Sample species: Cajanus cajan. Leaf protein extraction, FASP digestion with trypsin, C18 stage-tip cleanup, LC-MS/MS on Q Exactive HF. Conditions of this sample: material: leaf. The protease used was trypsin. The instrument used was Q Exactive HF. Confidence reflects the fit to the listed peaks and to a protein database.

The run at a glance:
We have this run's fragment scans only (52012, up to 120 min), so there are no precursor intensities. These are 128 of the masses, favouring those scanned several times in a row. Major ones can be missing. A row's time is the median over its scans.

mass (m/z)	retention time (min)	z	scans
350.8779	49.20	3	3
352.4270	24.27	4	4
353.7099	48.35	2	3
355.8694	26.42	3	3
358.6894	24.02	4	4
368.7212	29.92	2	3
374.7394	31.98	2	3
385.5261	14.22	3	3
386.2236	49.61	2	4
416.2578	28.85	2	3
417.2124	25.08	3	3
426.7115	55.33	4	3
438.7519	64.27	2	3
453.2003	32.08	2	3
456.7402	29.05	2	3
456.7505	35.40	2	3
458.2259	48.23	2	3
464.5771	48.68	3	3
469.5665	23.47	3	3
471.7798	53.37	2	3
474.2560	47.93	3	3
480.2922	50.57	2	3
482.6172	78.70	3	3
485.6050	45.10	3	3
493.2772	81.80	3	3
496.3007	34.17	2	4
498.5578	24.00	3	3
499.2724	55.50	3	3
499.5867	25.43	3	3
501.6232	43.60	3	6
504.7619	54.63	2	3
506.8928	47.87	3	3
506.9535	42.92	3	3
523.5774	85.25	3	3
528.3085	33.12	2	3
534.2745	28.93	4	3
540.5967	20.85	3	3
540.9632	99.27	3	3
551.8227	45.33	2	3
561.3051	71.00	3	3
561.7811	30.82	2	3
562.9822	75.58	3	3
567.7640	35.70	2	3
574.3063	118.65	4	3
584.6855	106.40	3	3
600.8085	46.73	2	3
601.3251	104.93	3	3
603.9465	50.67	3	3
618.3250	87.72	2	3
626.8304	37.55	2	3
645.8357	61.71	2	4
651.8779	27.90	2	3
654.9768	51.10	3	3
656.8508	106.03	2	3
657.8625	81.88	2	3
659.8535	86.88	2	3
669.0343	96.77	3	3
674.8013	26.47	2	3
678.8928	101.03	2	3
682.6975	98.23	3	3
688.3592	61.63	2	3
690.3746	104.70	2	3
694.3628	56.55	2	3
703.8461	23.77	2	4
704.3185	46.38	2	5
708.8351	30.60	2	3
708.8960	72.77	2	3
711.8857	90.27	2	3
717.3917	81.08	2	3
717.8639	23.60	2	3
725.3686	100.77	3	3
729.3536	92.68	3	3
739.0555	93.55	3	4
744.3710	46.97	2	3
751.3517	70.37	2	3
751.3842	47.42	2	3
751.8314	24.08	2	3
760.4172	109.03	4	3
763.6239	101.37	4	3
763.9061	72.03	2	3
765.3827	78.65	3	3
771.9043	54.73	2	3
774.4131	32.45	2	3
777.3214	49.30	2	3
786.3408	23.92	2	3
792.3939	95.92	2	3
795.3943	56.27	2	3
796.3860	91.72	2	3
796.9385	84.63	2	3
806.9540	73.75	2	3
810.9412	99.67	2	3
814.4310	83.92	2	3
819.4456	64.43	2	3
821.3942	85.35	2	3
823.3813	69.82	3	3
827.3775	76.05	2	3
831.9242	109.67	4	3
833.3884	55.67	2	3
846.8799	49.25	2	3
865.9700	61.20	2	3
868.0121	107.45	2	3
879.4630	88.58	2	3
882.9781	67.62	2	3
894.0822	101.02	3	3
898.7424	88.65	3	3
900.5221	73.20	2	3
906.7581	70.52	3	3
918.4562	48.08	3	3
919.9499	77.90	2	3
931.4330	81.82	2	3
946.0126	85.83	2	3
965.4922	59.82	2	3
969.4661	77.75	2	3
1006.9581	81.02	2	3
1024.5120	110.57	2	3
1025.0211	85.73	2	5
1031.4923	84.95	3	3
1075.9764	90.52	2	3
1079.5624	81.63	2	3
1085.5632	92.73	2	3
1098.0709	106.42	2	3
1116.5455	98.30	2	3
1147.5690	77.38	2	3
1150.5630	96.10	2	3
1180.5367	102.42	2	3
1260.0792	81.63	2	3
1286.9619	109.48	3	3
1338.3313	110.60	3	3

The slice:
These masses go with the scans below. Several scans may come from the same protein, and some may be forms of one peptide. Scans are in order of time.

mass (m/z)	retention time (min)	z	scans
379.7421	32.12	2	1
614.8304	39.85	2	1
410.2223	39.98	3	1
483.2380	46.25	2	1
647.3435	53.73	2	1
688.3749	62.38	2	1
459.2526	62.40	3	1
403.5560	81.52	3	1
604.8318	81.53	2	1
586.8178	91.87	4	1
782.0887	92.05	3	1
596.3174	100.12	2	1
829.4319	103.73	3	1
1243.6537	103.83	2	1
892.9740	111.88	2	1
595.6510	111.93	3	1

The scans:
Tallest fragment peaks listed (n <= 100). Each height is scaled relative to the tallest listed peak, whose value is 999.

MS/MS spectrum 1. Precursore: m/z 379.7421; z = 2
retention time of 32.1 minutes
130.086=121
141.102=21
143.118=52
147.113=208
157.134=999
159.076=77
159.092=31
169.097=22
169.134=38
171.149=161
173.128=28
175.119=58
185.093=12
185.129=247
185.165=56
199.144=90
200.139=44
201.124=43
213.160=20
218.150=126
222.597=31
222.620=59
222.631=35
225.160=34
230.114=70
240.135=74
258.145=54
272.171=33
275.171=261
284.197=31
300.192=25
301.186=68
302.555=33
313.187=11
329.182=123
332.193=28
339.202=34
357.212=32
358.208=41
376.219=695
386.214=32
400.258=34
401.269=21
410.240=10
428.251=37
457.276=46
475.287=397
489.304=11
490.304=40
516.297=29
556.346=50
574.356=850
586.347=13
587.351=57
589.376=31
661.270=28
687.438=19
Annotated peaks:
ion	m/z
y1	147.113
y2	218.150
y3	275.171
y4	376.219
y5	475.287
y6	574.356
y7	687.438
b2	185.129
b3	284.197
y1-NH3	130.086
y2-H2O	200.139
y2-NH3	201.124
y3-NH3	258.145
y4-H2O	358.208
y5-H2O	457.276
y6-H2O	556.346
a2	157.134
internal TG	159.076
internal VV-CO	171.149
internal IV-CO	185.165
internal VV	199.144
internal IV	213.160
internal TGA	230.114
internal VVT	300.192
internal VTGA	329.182
internal VVTG	357.212
Ranking:
1) AIVVTGAK (99%)
From: Glyoxysomal fatty acid beta-oxidation multifunctional protein MFP-a (KK1_004404, A0A151STI5)

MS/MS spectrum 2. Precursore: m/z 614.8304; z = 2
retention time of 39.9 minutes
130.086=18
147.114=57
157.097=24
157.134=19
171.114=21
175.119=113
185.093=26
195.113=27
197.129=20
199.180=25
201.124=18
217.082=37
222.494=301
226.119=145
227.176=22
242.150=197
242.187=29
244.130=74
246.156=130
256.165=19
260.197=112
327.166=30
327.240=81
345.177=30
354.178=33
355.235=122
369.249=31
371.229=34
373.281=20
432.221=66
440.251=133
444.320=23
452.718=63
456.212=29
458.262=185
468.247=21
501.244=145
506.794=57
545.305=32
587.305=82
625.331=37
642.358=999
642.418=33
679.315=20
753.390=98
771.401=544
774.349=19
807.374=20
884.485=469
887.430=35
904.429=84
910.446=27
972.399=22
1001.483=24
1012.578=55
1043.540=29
Annotated peaks:
ion	m/z
y1	175.119
y2	246.156
y4	432.221
y5	545.305
y6	642.358
y7	771.401
y8	884.485
y9	1012.578
y9²⁺	506.794
b2	217.082
b3	345.177
b4	458.262
b5	587.305
y6-NH3	625.331
y7-H2O	753.390
b3-H2O	327.166
b4-H2O	440.251
internal LG	171.114
internal KL	242.187
internal DK	244.130
internal KLE	371.229
internal PLGEA	468.247
Ranking:
1) TDKLEPLGEAR (99%)
From: Glyoxysomal fatty acid beta-oxidation multifunctional protein MFP-a (KK1_004404, A0A151STI5)
Probable co-eluting peptide: EVPPQEFNNR, charge 2, m/z 615.30; its peaks: y5 679.315, y6 807.374, y7 904.429, y8 1001.483

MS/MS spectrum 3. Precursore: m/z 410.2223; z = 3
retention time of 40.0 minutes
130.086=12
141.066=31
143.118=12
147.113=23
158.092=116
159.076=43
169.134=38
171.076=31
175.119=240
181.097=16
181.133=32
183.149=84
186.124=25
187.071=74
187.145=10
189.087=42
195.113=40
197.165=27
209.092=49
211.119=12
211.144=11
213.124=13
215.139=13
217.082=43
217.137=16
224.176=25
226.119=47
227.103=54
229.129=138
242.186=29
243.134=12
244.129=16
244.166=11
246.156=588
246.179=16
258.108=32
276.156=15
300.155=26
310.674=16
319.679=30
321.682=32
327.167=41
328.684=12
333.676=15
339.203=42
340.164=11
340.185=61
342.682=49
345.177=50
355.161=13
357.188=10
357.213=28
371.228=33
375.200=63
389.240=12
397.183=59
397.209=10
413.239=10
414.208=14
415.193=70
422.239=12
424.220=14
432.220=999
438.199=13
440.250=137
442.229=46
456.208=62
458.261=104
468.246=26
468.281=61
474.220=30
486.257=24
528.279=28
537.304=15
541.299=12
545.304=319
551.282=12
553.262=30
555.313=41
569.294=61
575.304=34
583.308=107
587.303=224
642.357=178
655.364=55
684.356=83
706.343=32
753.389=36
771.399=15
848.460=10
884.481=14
Same neutral mass as scan 2, in a different charge state and at about the same time. Recurring here: that scan's b5, y1, y2, y4, y5, y6, y7 and y8.
Annotated peaks:
ion	m/z
y1	175.119
y2	246.156
y3	375.200
y4	432.220
y5	545.304
y6	642.357
y6²⁺	321.682
y7	771.399
y8	884.481
b2	217.082
b3	345.177
b4	458.261
b5	587.303
b6	684.356
b6²⁺	342.682
y1-NH3	158.092
y2-NH3	229.129
y3-H2O	357.188
y4-H2O	414.208
y4-NH3	415.193
y5-NH3	528.279
y7-H2O	753.389
b3-H2O	327.167
b4-H2O	440.250
b5-H2O	569.294
b6-H2O²⁺	333.676
a2	189.087
internal GE-CO	159.076
internal PL-CO	183.149
internal GE	187.071
internal EP-H2O	209.092
internal PL	211.144
internal LE-CO	215.139
internal EP	227.103
internal KL	242.186
internal LE	243.134
internal DK	244.129
internal GEA	258.108
internal LGE	300.155
internal LEP	340.185
internal DKL	357.213
internal KLE	371.228
internal EPLG	397.209
internal PLGEA	468.246
internal KLEP	468.281
internal DKLE	486.257
Ranking:
1) TDKLEPLGEAR (99%)
From: Glyoxysomal fatty acid beta-oxidation multifunctional protein MFP-a (KK1_004404, A0A151STI5)

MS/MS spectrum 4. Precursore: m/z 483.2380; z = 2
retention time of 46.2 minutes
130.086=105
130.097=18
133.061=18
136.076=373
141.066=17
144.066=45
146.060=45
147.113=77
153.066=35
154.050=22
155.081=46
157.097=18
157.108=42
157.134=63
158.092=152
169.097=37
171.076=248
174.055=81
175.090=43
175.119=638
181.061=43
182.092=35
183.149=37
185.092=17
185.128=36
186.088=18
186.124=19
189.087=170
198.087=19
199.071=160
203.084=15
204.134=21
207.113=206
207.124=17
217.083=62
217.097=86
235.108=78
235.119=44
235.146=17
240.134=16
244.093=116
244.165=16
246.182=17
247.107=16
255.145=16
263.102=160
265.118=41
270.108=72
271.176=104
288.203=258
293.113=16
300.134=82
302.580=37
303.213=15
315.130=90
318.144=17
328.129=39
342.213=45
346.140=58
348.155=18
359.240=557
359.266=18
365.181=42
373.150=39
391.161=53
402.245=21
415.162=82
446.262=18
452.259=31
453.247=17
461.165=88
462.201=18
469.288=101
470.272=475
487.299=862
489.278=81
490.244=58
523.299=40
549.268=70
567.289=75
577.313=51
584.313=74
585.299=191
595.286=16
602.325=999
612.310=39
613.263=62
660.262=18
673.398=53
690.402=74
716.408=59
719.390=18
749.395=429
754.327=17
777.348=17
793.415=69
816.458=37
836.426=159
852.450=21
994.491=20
Annotated peaks:
ion	m/z
y1	175.119
y2	288.203
y3	359.240
y4	487.299
y5	602.325
y6	749.395
y7	836.426
b2	217.083
y1-H2O	157.108
y1-NH3	158.092
y2-NH3	271.176
y3-NH3	342.213
y4-H2O	469.288
y4-NH3	470.272
y5-H2O	584.313
y5-NH3	585.299
b2-H2O	199.071
b3-H2O	346.140
b4-H2O	461.165
b6-H2O	660.262
a2	189.087
internal AL-CO	157.134
internal AL	185.128
internal SF-CO	207.113
internal SF-H2O	217.097
internal SF	235.108
internal DQ	244.093
internal FD	263.102
internal DQA	315.130
internal FDQ	391.161
internal FDQA	462.201
Ranking:
1) ESFDQALR (99%)
From: Glyoxysomal fatty acid beta-oxidation multifunctional protein MFP-a (KK1_004404, A0A151STI5)

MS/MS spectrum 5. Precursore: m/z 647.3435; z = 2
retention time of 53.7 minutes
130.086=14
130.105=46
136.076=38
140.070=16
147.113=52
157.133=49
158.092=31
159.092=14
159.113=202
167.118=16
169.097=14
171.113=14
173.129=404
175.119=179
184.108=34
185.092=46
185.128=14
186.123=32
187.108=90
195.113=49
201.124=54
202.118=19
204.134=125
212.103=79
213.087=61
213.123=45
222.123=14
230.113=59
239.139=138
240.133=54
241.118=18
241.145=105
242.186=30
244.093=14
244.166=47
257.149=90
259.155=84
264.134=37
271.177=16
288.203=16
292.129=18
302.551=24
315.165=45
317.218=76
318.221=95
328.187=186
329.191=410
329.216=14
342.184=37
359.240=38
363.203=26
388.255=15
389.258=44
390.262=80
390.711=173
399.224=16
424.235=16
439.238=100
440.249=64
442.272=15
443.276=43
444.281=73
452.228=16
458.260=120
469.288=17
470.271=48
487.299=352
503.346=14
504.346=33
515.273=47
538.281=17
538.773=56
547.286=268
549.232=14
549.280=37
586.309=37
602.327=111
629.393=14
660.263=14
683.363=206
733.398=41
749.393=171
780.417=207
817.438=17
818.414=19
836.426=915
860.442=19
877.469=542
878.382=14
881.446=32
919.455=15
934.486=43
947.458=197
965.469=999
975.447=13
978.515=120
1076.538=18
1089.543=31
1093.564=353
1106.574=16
Relative to scan 4, this peptide measures about 328.21 Da heavier. Recurring here: scan 4's y1, y2, y3, y4, y5, y6 and y7.
Annotated peaks:
ion	m/z
y1	175.119
y2	288.203
y3	359.240
y4	487.299
y5	602.327
y6	749.393
y7	836.426
y8	965.469
y9	1093.564
y9²⁺	547.286
b2	201.124
b3	329.216
b4	458.260
y1-NH3	158.092
y2-NH3	271.177
y4-H2O	469.288
y4-NH3	470.271
y7-H2O	818.414
y8-H2O	947.458
y9-NH3	1076.538
y9-H2O²⁺	538.281
y9-NH3²⁺	538.773
b4-H2O	440.249
a2	173.129
internal AL-CO	157.133
internal AL	185.128
internal LK	242.186
internal DQ	244.093
Ranking:
1) SLKESFDQALR (99%)
From: Glyoxysomal fatty acid beta-oxidation multifunctional protein MFP-a (KK1_004404, A0A151STI5)

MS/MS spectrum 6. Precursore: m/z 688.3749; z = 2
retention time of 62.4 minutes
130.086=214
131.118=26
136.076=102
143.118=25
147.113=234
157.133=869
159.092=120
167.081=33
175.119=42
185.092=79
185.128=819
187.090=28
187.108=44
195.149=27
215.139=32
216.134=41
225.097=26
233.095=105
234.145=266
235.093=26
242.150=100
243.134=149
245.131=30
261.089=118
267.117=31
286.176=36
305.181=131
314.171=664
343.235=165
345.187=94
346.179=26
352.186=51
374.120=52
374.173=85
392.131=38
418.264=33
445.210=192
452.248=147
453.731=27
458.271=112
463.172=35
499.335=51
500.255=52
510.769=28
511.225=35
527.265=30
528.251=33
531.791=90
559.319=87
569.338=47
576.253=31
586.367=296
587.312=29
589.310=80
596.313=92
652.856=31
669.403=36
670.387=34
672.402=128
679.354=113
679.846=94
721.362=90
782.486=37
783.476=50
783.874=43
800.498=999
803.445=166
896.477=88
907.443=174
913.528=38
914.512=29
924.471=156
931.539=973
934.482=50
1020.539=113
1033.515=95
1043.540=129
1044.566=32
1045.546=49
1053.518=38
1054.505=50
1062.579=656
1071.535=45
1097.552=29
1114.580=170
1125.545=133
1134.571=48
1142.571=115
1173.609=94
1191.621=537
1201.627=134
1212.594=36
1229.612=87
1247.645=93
Annotated peaks:
ion	m/z
y1	147.113
y3	343.235
y4	499.335
y5	586.367
y7	800.498
y8	931.539
y9	1062.579
y9²⁺	531.791
y10	1191.621
y10²⁺	596.313
y11²⁺	652.856
b2	185.128
b3	314.171
b4	445.210
b5	576.253
b9	1033.515
y1-NH3	130.086
y5-NH3	569.338
y6-H2O	669.403
y6-NH3	670.387
y7-H2O	782.486
y7-NH3	783.476
y8-H2O	913.528
y8-NH3	914.512
y9-H2O	1044.566
y9-NH3	1045.546
y10-H2O	1173.609
y10-H2O²⁺	587.312
a2	157.133
a3	286.176
internal LT	215.139
internal EM-CO	233.095
internal LE	243.134
internal ML	245.131
internal EM	261.089
internal TSR	345.187
internal MLT	346.179
internal EMM-H2O	374.120
internal LEM	374.173
internal EMM	392.131
internal LTSR	458.271
Ranking:
1) ALEMMLTSRPVK (99%)
From: Glyoxysomal fatty acid beta-oxidation multifunctional protein MFP-a (KK1_004404, A0A151STI5)
Probable co-eluting peptide: QGADRPLWFASK, charge 2, m/z 688.36; its peaks: y2 234.145, y3 305.181, y4 452.248, b5 528.251, b8 924.471, b9 1071.535, b10 1142.571, b11 1229.612, y11 1247.645

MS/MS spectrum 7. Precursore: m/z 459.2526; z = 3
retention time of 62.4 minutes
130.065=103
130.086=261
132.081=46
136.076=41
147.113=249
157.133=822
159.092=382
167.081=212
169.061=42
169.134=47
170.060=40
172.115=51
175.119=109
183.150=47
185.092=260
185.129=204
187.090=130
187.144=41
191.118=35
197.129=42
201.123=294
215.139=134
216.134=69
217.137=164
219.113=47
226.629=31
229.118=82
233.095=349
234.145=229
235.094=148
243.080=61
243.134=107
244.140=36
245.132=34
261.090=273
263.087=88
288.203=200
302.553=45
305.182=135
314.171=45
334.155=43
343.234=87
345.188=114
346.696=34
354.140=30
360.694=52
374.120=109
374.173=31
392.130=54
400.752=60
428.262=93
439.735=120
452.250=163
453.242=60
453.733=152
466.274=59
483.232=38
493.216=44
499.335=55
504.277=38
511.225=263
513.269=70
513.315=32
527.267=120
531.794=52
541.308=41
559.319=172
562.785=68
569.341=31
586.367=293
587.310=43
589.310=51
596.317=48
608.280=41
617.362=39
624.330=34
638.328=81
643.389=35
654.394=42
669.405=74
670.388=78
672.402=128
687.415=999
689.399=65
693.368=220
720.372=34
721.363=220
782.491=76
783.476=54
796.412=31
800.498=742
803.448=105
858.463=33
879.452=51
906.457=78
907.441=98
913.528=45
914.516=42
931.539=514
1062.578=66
Same neutral mass as scan 6, in a different charge state and at about the same time. Shared peaks include scan 6's y3, y4, y5, y7, y8, y9, y9²⁺ and y10²⁺.
Annotated peaks:
ion	m/z
y1	147.113
y3	343.234
y4	499.335
y5	586.367
y6	687.415
y7	800.498
y7²⁺	400.752
y8	931.539
y8²⁺	466.274
y9	1062.578
y9²⁺	531.794
y10²⁺	596.317
b2	185.129
b3	314.171
y1-NH3	130.086
y5-NH3	569.341
y6-H2O	669.405
y6-NH3	670.388
y7-H2O	782.491
y7-NH3	783.476
y8-H2O	913.528
y8-NH3	914.516
y10-H2O²⁺	587.310
a2	157.133
internal PV-CO	169.134
internal LT-CO	187.144
internal PV	197.129
internal LT	215.139
internal ML-CO	217.137
internal EM-CO	233.095
internal MM-CO	235.094
internal EM-H2O	243.080
internal LE	243.134
internal SR	244.140
internal ML	245.132
internal EM	261.090
internal MM	263.087
internal TSR	345.188
internal EMM-H2O	374.120
internal LEM	374.173
internal EMM	392.130
Ranking:
1) ALEMMLTSRPVK (99%)
From: Glyoxysomal fatty acid beta-oxidation multifunctional protein MFP-a (KK1_004404, A0A151STI5)

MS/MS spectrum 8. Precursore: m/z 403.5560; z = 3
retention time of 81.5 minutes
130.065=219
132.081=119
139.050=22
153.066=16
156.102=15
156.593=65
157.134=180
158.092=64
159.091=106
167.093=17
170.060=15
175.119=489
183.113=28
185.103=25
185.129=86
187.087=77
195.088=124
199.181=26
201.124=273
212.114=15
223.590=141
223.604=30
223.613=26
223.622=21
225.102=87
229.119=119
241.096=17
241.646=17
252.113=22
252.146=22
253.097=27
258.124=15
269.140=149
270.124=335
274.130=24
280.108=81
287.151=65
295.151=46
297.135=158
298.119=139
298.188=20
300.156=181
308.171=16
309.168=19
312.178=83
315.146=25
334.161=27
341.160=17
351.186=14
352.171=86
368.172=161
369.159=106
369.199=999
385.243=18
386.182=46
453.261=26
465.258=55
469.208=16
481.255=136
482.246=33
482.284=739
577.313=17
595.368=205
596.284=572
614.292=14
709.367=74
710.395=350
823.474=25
Annotated peaks:
ion	m/z
y1	175.119
y2	312.178
y2²⁺	156.593
y3	369.199
y3²⁺	185.103
y4	482.284
y4²⁺	241.646
y5	595.368
y5²⁺	298.188
y6	710.395
y7	823.474
b2	315.146
b3	386.182
b5	614.292
y1-NH3	158.092
y2-NH3	295.151
y3-NH3	352.171
y4-NH3	465.258
b2-H2O	297.135
b2-NH3	298.119
b3-H2O	368.172
b3-NH3	369.159
b4-H2O	481.255
b4-NH3	482.246
b5-H2O	596.284
b6-H2O	709.367
a2	287.151
internal AL-CO	157.134
internal GH-CO	167.093
internal AL	185.129
internal GH	195.088
internal LD-CO	201.124
internal LD	229.119
internal WA	258.124
internal ALD	300.156
internal LGH	308.171
imm(W)	159.091
Ranking:
1) QWALDILGHR (99%)
From: Glyoxysomal fatty acid beta-oxidation multifunctional protein MFP-a (KK1_004404, A0A151STI5)

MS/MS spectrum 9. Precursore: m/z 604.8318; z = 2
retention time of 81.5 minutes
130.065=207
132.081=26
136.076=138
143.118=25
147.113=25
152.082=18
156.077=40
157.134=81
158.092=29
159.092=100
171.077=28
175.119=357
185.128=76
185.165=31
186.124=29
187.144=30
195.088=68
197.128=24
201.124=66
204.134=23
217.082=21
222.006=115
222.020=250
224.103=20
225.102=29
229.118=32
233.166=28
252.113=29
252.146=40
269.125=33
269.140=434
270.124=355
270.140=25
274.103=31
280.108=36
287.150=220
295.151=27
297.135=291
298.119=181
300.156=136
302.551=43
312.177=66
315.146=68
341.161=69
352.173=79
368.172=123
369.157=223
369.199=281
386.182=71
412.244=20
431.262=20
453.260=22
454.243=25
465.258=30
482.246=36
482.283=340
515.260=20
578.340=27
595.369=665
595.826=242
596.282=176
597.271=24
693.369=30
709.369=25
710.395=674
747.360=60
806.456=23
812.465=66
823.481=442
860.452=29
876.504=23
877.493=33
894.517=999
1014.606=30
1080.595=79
The same neutral mass as scan 8, at another charge and at about the same time. Recurring here: scan 8's b3, y1, y2, y3, y4, y5, y6 and y7.
Annotated peaks:
ion	m/z
y1	175.119
y2	312.177
y3	369.199
y4	482.283
y5	595.369
y6	710.395
y7	823.481
y7²⁺	412.244
y8	894.517
y9	1080.595
b2	315.146
b3	386.182
y1-NH3	158.092
y2-NH3	295.151
y3-NH3	352.173
y4-NH3	465.258
y5-NH3	578.340
y6-NH3	693.369
y7-NH3	806.456
y8-H2O	876.504
y8-NH3	877.493
b2-H2O	297.135
b2-NH3	298.119
b3-H2O	368.172
b3-NH3	369.157
b5-H2O	596.282
b5-NH3	597.271
b6-H2O	709.369
a2	287.150
precursor-H2O²⁺	595.826
internal AL-CO	157.134
internal AL	185.128
internal GH	195.088
internal LD-CO	201.124
internal LD	229.118
internal ALD	300.156
imm(W)	159.092
Ranking:
1) QWALDILGHR (99%)
From: Glyoxysomal fatty acid beta-oxidation multifunctional protein MFP-a (KK1_004404, A0A151STI5)

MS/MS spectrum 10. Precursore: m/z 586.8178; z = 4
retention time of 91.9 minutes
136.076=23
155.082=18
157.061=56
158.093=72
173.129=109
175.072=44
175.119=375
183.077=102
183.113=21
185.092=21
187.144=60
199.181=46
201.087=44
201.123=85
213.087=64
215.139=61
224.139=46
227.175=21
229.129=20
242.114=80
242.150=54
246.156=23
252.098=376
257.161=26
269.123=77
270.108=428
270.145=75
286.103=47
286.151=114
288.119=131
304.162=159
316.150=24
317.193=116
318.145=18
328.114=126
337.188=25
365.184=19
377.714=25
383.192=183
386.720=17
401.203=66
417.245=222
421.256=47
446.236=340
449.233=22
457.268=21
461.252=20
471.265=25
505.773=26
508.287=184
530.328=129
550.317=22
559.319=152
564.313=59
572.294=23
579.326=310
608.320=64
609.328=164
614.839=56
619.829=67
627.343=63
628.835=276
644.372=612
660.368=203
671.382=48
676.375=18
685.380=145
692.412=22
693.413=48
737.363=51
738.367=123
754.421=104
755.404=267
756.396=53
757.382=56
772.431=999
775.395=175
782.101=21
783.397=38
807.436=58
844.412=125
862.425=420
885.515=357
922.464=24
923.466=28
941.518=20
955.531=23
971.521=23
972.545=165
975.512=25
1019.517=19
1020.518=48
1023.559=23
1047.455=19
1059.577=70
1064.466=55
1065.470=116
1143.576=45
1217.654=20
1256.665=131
Annotated peaks:
ion	m/z
y1	175.119
y2	246.156
y3	317.193
y4	446.236
y5	559.319
y6	660.368
y7	775.395
y8	862.425
y9	975.512
y11²⁺	609.328
b2	286.151
b8	941.518
b8²⁺	471.265
b10²⁺	564.313
b11	1256.665
b11²⁺	628.835
b12²⁺	685.380
y1-NH3	158.093
y2-NH3	229.129
y7-H2O	757.382
y8-H2O	844.412
b2-NH3	269.123
b9-H2O²⁺	505.773
b11-H2O²⁺	619.829
b12-H2O²⁺	676.375
internal SVE	316.150
internal PGY	318.145
imm(Y)	136.076
Ranking:
1) ERPKPGYISVEIISDTIEAAR (99%)
From: Glyoxysomal fatty acid beta-oxidation multifunctional protein MFP-a (KK1_004404, A0A151STI5)
Probable co-eluting peptide: KAGFGFEPDDIASFVR, charge 3, m/z 585.96; its peaks: b3 257.161, y3 421.256, b5 461.252, y4 508.287, y5 579.326, b6 608.320, y6 692.412, b7 737.363, y7 807.436, y8 922.464, y9 1019.517, b10 1064.466

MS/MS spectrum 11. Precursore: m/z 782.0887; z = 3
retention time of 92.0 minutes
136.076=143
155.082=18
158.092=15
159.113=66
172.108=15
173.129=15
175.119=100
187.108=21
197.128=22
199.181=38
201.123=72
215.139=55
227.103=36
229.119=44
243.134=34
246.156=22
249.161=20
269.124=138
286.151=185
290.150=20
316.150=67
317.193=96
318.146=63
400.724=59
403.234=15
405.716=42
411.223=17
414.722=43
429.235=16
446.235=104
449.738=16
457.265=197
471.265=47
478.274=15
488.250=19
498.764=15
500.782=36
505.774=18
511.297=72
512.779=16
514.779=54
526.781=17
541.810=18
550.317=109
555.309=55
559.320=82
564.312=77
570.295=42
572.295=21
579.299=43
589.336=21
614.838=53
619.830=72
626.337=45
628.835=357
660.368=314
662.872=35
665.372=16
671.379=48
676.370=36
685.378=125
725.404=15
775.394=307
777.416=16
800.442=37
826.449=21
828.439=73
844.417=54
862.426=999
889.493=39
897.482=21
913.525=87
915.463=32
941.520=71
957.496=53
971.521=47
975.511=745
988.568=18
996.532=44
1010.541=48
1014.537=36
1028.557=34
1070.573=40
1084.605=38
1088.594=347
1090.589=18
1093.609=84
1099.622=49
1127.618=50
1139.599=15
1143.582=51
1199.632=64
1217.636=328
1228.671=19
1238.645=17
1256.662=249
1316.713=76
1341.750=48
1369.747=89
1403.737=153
Same neutral mass as scan 10, in a different charge state and at about the same time. Recurring here: scan 10's y2, y3, y4, y5, y6, y7, y8 and y9.
Annotated peaks:
ion	m/z
y1	175.119
y2	246.156
y3	317.193
y4	446.235
y5	559.320
y6	660.368
y7	775.394
y8	862.426
y9	975.511
y10	1088.594
y11	1217.636
y12	1316.713
y13	1403.737
b2	286.151
b4	511.297
b6	665.372
b7	828.439
b7²⁺	414.722
b8	941.520
b8²⁺	471.265
b9	1028.557
b9²⁺	514.779
b10	1127.618
b10²⁺	564.312
b11	1256.662
b11²⁺	628.835
b12	1369.747
b12²⁺	685.378
b18²⁺	1014.537
y1-NH3	158.092
y8-H2O	844.417
y9-H2O	957.496
y11-H2O	1199.632
b2-NH3	269.124
b7-H2O²⁺	405.716
b9-H2O	1010.541
b9-H2O²⁺	505.774
b10-H2O²⁺	555.309
b11-H2O	1238.645
b11-H2O²⁺	619.830
b12-H2O²⁺	676.370
a7	800.442
a8	913.525
a10	1099.622
a11	1228.671
a12	1341.750
internal PG	155.082
internal SV-CO	159.113
internal IS-CO	173.129
internal SV	187.108
internal TI-H2O	197.128
internal IS	201.123
internal TI	215.139
internal VE	229.119
internal EI	243.134
internal SVE	316.150
internal PGY	318.146
internal ISVE	429.235
imm(Y)	136.076
Ranking:
1) ERPKPGYISVEIISDTIEAAR (99%)
From: Glyoxysomal fatty acid beta-oxidation multifunctional protein MFP-a (KK1_004404, A0A151STI5)

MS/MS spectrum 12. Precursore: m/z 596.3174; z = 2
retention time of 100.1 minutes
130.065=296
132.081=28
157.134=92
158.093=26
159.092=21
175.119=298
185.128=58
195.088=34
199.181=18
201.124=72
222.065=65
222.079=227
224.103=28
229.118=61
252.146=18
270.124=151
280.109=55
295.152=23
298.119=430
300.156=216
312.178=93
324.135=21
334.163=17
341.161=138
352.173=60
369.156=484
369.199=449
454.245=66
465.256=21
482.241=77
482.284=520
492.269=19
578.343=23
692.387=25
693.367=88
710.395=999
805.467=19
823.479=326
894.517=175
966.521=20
Against scan 8, the neutral mass is about 17.03 Da lighter. Recurring here: that scan's y1, y2, y3, y4, y6 and y7. Moved by the same mass: that scan's b2 to 298.119, b3 to 369.156.
Annotated peaks:
ion	m/z
y1	175.119
y2	312.178
y3	369.199
y4	482.284
y6	710.395
y7	823.479
y8	894.517
b2	298.119
b3	369.156
b4	482.241
y1-NH3	158.093
y2-NH3	295.152
y3-NH3	352.173
y4-NH3	465.256
y5-NH3	578.343
y6-H2O	692.387
y6-NH3	693.367
y7-H2O	805.467
b2-H2O	280.109
a2	270.124
a3	341.161
a4	454.245
internal AL-CO	157.134
internal AL	185.128
internal GH	195.088
internal LD-CO	201.124
internal LD	229.118
internal ALD	300.156
imm(W)	159.092
Ranking:
1) (-17.03)-QWALDILGHR (99%)
From: Glyoxysomal fatty acid beta-oxidation multifunctional protein MFP-a (KK1_004404, A0A151STI5)

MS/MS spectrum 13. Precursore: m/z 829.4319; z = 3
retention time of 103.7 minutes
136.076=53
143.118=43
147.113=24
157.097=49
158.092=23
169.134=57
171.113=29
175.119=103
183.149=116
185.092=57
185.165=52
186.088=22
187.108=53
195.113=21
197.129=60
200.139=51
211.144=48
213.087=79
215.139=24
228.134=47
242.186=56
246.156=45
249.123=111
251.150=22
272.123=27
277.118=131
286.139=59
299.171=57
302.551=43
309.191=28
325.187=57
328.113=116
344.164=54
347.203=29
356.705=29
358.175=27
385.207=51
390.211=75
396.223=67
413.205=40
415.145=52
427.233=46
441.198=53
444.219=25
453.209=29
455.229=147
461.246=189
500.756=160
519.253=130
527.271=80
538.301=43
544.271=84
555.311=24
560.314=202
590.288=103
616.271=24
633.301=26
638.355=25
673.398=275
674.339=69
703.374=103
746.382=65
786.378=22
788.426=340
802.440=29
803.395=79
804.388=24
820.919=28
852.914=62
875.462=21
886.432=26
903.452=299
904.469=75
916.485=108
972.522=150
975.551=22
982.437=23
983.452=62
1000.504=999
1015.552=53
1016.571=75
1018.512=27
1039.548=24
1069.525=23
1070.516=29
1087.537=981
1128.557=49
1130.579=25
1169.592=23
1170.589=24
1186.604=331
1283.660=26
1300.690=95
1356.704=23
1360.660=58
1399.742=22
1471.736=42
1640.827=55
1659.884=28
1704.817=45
Annotated peaks:
ion	m/z
y1	175.119
y2	246.156
y3	347.203
y4	461.246
y5	560.314
y6	673.398
y7	788.426
y8	903.452
y9	1000.504
y9²⁺	500.756
y10	1087.537
y10²⁺	544.271
y11	1186.604
y13	1356.704
y14	1471.736
b5	519.253
b6	633.301
b7	746.382
b9	916.485
b10	1015.552
b11	1130.579
b13	1300.690
y1-NH3	158.092
y4-NH3	444.219
y8-NH3	886.432
y10-H2O	1069.525
y10-NH3	1070.516
b6-NH3	616.271
b8-NH3	786.378
b12-H2O	1169.592
b13-NH3	1283.660
internal LG-CO	143.118
internal SP-CO	157.097
internal LG	171.113
internal SP	185.092
internal VS	187.108
internal NL-CO	200.139
internal PD	213.087
internal NL	228.134
internal VDG	272.123
internal DGL	286.139
internal PDD	328.113
internal GLVD	385.207
internal SPDD	415.145
internal PDDL	441.198
b12-H2O isotope	1170.589
Ranking:
1) GKDAFNLGLVDGLVSPDDLVNTAR (99%)
From: Glyoxysomal fatty acid beta-oxidation multifunctional protein MFP-a (KK1_004404, A0A151STI5)

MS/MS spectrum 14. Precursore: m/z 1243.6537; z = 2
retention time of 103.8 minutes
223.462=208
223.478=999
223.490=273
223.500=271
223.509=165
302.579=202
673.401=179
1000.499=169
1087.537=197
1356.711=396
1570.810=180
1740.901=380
The same neutral mass as scan 13, at another charge and at about the same time. The peaks in common include scan 13's y6, y9, y10 and y13.
Annotated peaks:
ion	m/z
y6	673.401
y9	1000.499
y10	1087.537
y13	1356.711
y15	1570.810
y17	1740.901
Ranking:
1) GKDAFNLGLVDGLVSPDDLVNTAR (90%)
From: Glyoxysomal fatty acid beta-oxidation multifunctional protein MFP-a (KK1_004404, A0A151STI5)

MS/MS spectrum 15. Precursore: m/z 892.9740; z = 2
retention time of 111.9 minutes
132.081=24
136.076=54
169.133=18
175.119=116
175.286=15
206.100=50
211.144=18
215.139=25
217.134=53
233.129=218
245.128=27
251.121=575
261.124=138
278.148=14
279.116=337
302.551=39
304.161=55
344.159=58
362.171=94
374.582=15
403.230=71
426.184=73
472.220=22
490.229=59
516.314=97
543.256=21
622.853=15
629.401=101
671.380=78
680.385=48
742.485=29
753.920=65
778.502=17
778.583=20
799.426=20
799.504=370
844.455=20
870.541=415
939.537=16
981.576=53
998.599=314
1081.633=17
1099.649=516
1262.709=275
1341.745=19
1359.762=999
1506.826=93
Annotated peaks:
ion	m/z
y1	175.119
y2	304.161
y3	403.230
y4	516.314
y5	629.401
y6	742.485
y7	799.504
y8	870.541
y9	998.599
y10	1099.649
y11	1262.709
y12	1359.762
y12²⁺	680.385
y13	1506.826
y13²⁺	753.920
b2	279.116
b3	426.184
y9-NH3	981.576
y10-H2O	1081.633
y11-H2O²⁺	622.853
y12-H2O	1341.745
y12-H2O²⁺	671.380
a2	251.121
internal FP-CO	217.134
internal PY-CO	233.129
internal FP	245.128
internal PY	261.124
internal PYT-H2O	344.159
internal PYT	362.171
internal PYTQ	490.229
imm(Y)	136.076
Ranking:
1) MFFPYTQAGLLLVER (99%)
From: a variant or close relative of Glyoxysomal fatty acid beta-oxidation multifunctional protein MFP-a (KK1_004404, A0A151STI5)

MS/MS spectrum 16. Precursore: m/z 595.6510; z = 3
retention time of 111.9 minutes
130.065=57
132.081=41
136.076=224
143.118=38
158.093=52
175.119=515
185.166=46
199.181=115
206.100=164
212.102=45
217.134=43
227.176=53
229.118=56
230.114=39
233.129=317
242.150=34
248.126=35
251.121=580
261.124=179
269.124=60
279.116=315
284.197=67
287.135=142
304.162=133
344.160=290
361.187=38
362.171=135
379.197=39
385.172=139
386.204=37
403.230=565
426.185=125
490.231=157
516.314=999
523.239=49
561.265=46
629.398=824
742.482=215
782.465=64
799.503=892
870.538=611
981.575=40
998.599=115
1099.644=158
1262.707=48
Same neutral mass as scan 15, at another charge and at about the same time. Shared peaks include scan 15's y4, y5, y6, y7, y8, y9, y10 and y11.
Annotated peaks:
ion	m/z
y1	175.119
y2	304.162
y3	403.230
y4	516.314
y5	629.398
y6	742.482
y7	799.503
y8	870.538
y9	998.599
y10	1099.644
y11	1262.707
b2	279.116
b3	426.185
b4	523.239
y1-NH3	158.093
y2-NH3	287.135
y3-NH3	386.204
y9-NH3	981.575
a2	251.121
internal LL-CO	199.181
internal TQ-H2O	212.102
internal LL	227.176
internal VE	229.118
internal TQ	230.114
internal PY-CO	233.129
internal AGL	242.150
internal PY	261.124
internal GLL	284.197
internal PYT-H2O	344.160
internal PYT	362.171
internal PYTQ	490.231
internal PYTQA	561.265
imm(Y)	136.076
Ranking:
1) MFFPYTQAGLLLVER (99%)
From: a variant or close relative of Glyoxysomal fatty acid beta-oxidation multifunctional protein MFP-a (KK1_004404, A0A151STI5)

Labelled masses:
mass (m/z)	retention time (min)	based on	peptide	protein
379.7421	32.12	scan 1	AIVVTGAK	Glyoxysomal fatty acid beta-oxidation multifunctional protein MFP-a (A0A151STI5)
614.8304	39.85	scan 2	TDKLEPLGEAR	Glyoxysomal fatty acid beta-oxidation multifunctional protein MFP-a (A0A151STI5)
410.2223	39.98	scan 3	TDKLEPLGEAR	Glyoxysomal fatty acid beta-oxidation multifunctional protein MFP-a (A0A151STI5)
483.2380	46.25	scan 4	ESFDQALR	Glyoxysomal fatty acid beta-oxidation multifunctional protein MFP-a (A0A151STI5)
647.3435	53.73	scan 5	SLKESFDQALR	Glyoxysomal fatty acid beta-oxidation multifunctional protein MFP-a (A0A151STI5)
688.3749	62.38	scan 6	ALEMMLTSRPVK	Glyoxysomal fatty acid beta-oxidation multifunctional protein MFP-a (A0A151STI5)
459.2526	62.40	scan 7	ALEMMLTSRPVK	Glyoxysomal fatty acid beta-oxidation multifunctional protein MFP-a (A0A151STI5)
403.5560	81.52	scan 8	QWALDILGHR	Glyoxysomal fatty acid beta-oxidation multifunctional protein MFP-a (A0A151STI5)
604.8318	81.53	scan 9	QWALDILGHR	Glyoxysomal fatty acid beta-oxidation multifunctional protein MFP-a (A0A151STI5)
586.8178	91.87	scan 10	ERPKPGYISVEIISDTIEAAR	Glyoxysomal fatty acid beta-oxidation multifunctional protein MFP-a (A0A151STI5)
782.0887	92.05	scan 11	ERPKPGYISVEIISDTIEAAR	Glyoxysomal fatty acid beta-oxidation multifunctional protein MFP-a (A0A151STI5)
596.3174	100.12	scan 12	(-17.03)-QWALDILGHR	Glyoxysomal fatty acid beta-oxidation multifunctional protein MFP-a (A0A151STI5)
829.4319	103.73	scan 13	GKDAFNLGLVDGLVSPDDLVNTAR	Glyoxysomal fatty acid beta-oxidation multifunctional protein MFP-a (A0A151STI5)
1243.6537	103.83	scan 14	GKDAFNLGLVDGLVSPDDLVNTAR	Glyoxysomal fatty acid beta-oxidation multifunctional protein MFP-a (A0A151STI5)
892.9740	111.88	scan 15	MFFPYTQAGLLLVER	a variant or close relative of Glyoxysomal fatty acid beta-oxidation multifunctional protein MFP-a (A0A151STI5)
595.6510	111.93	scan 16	MFFPYTQAGLLLVER	a variant or close relative of Glyoxysomal fatty acid beta-oxidation multifunctional protein MFP-a (A0A151STI5)

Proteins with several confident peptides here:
- Scans 1, 2, 3, 4, 5, 6, 7, 8, 9, 10, 11, 12, 13, 14, 15 and 16: 9 peptides of Glyoxysomal fatty acid beta-oxidation multifunctional protein MFP-a (KK1_004404, A0A151STI5) or of its close relatives.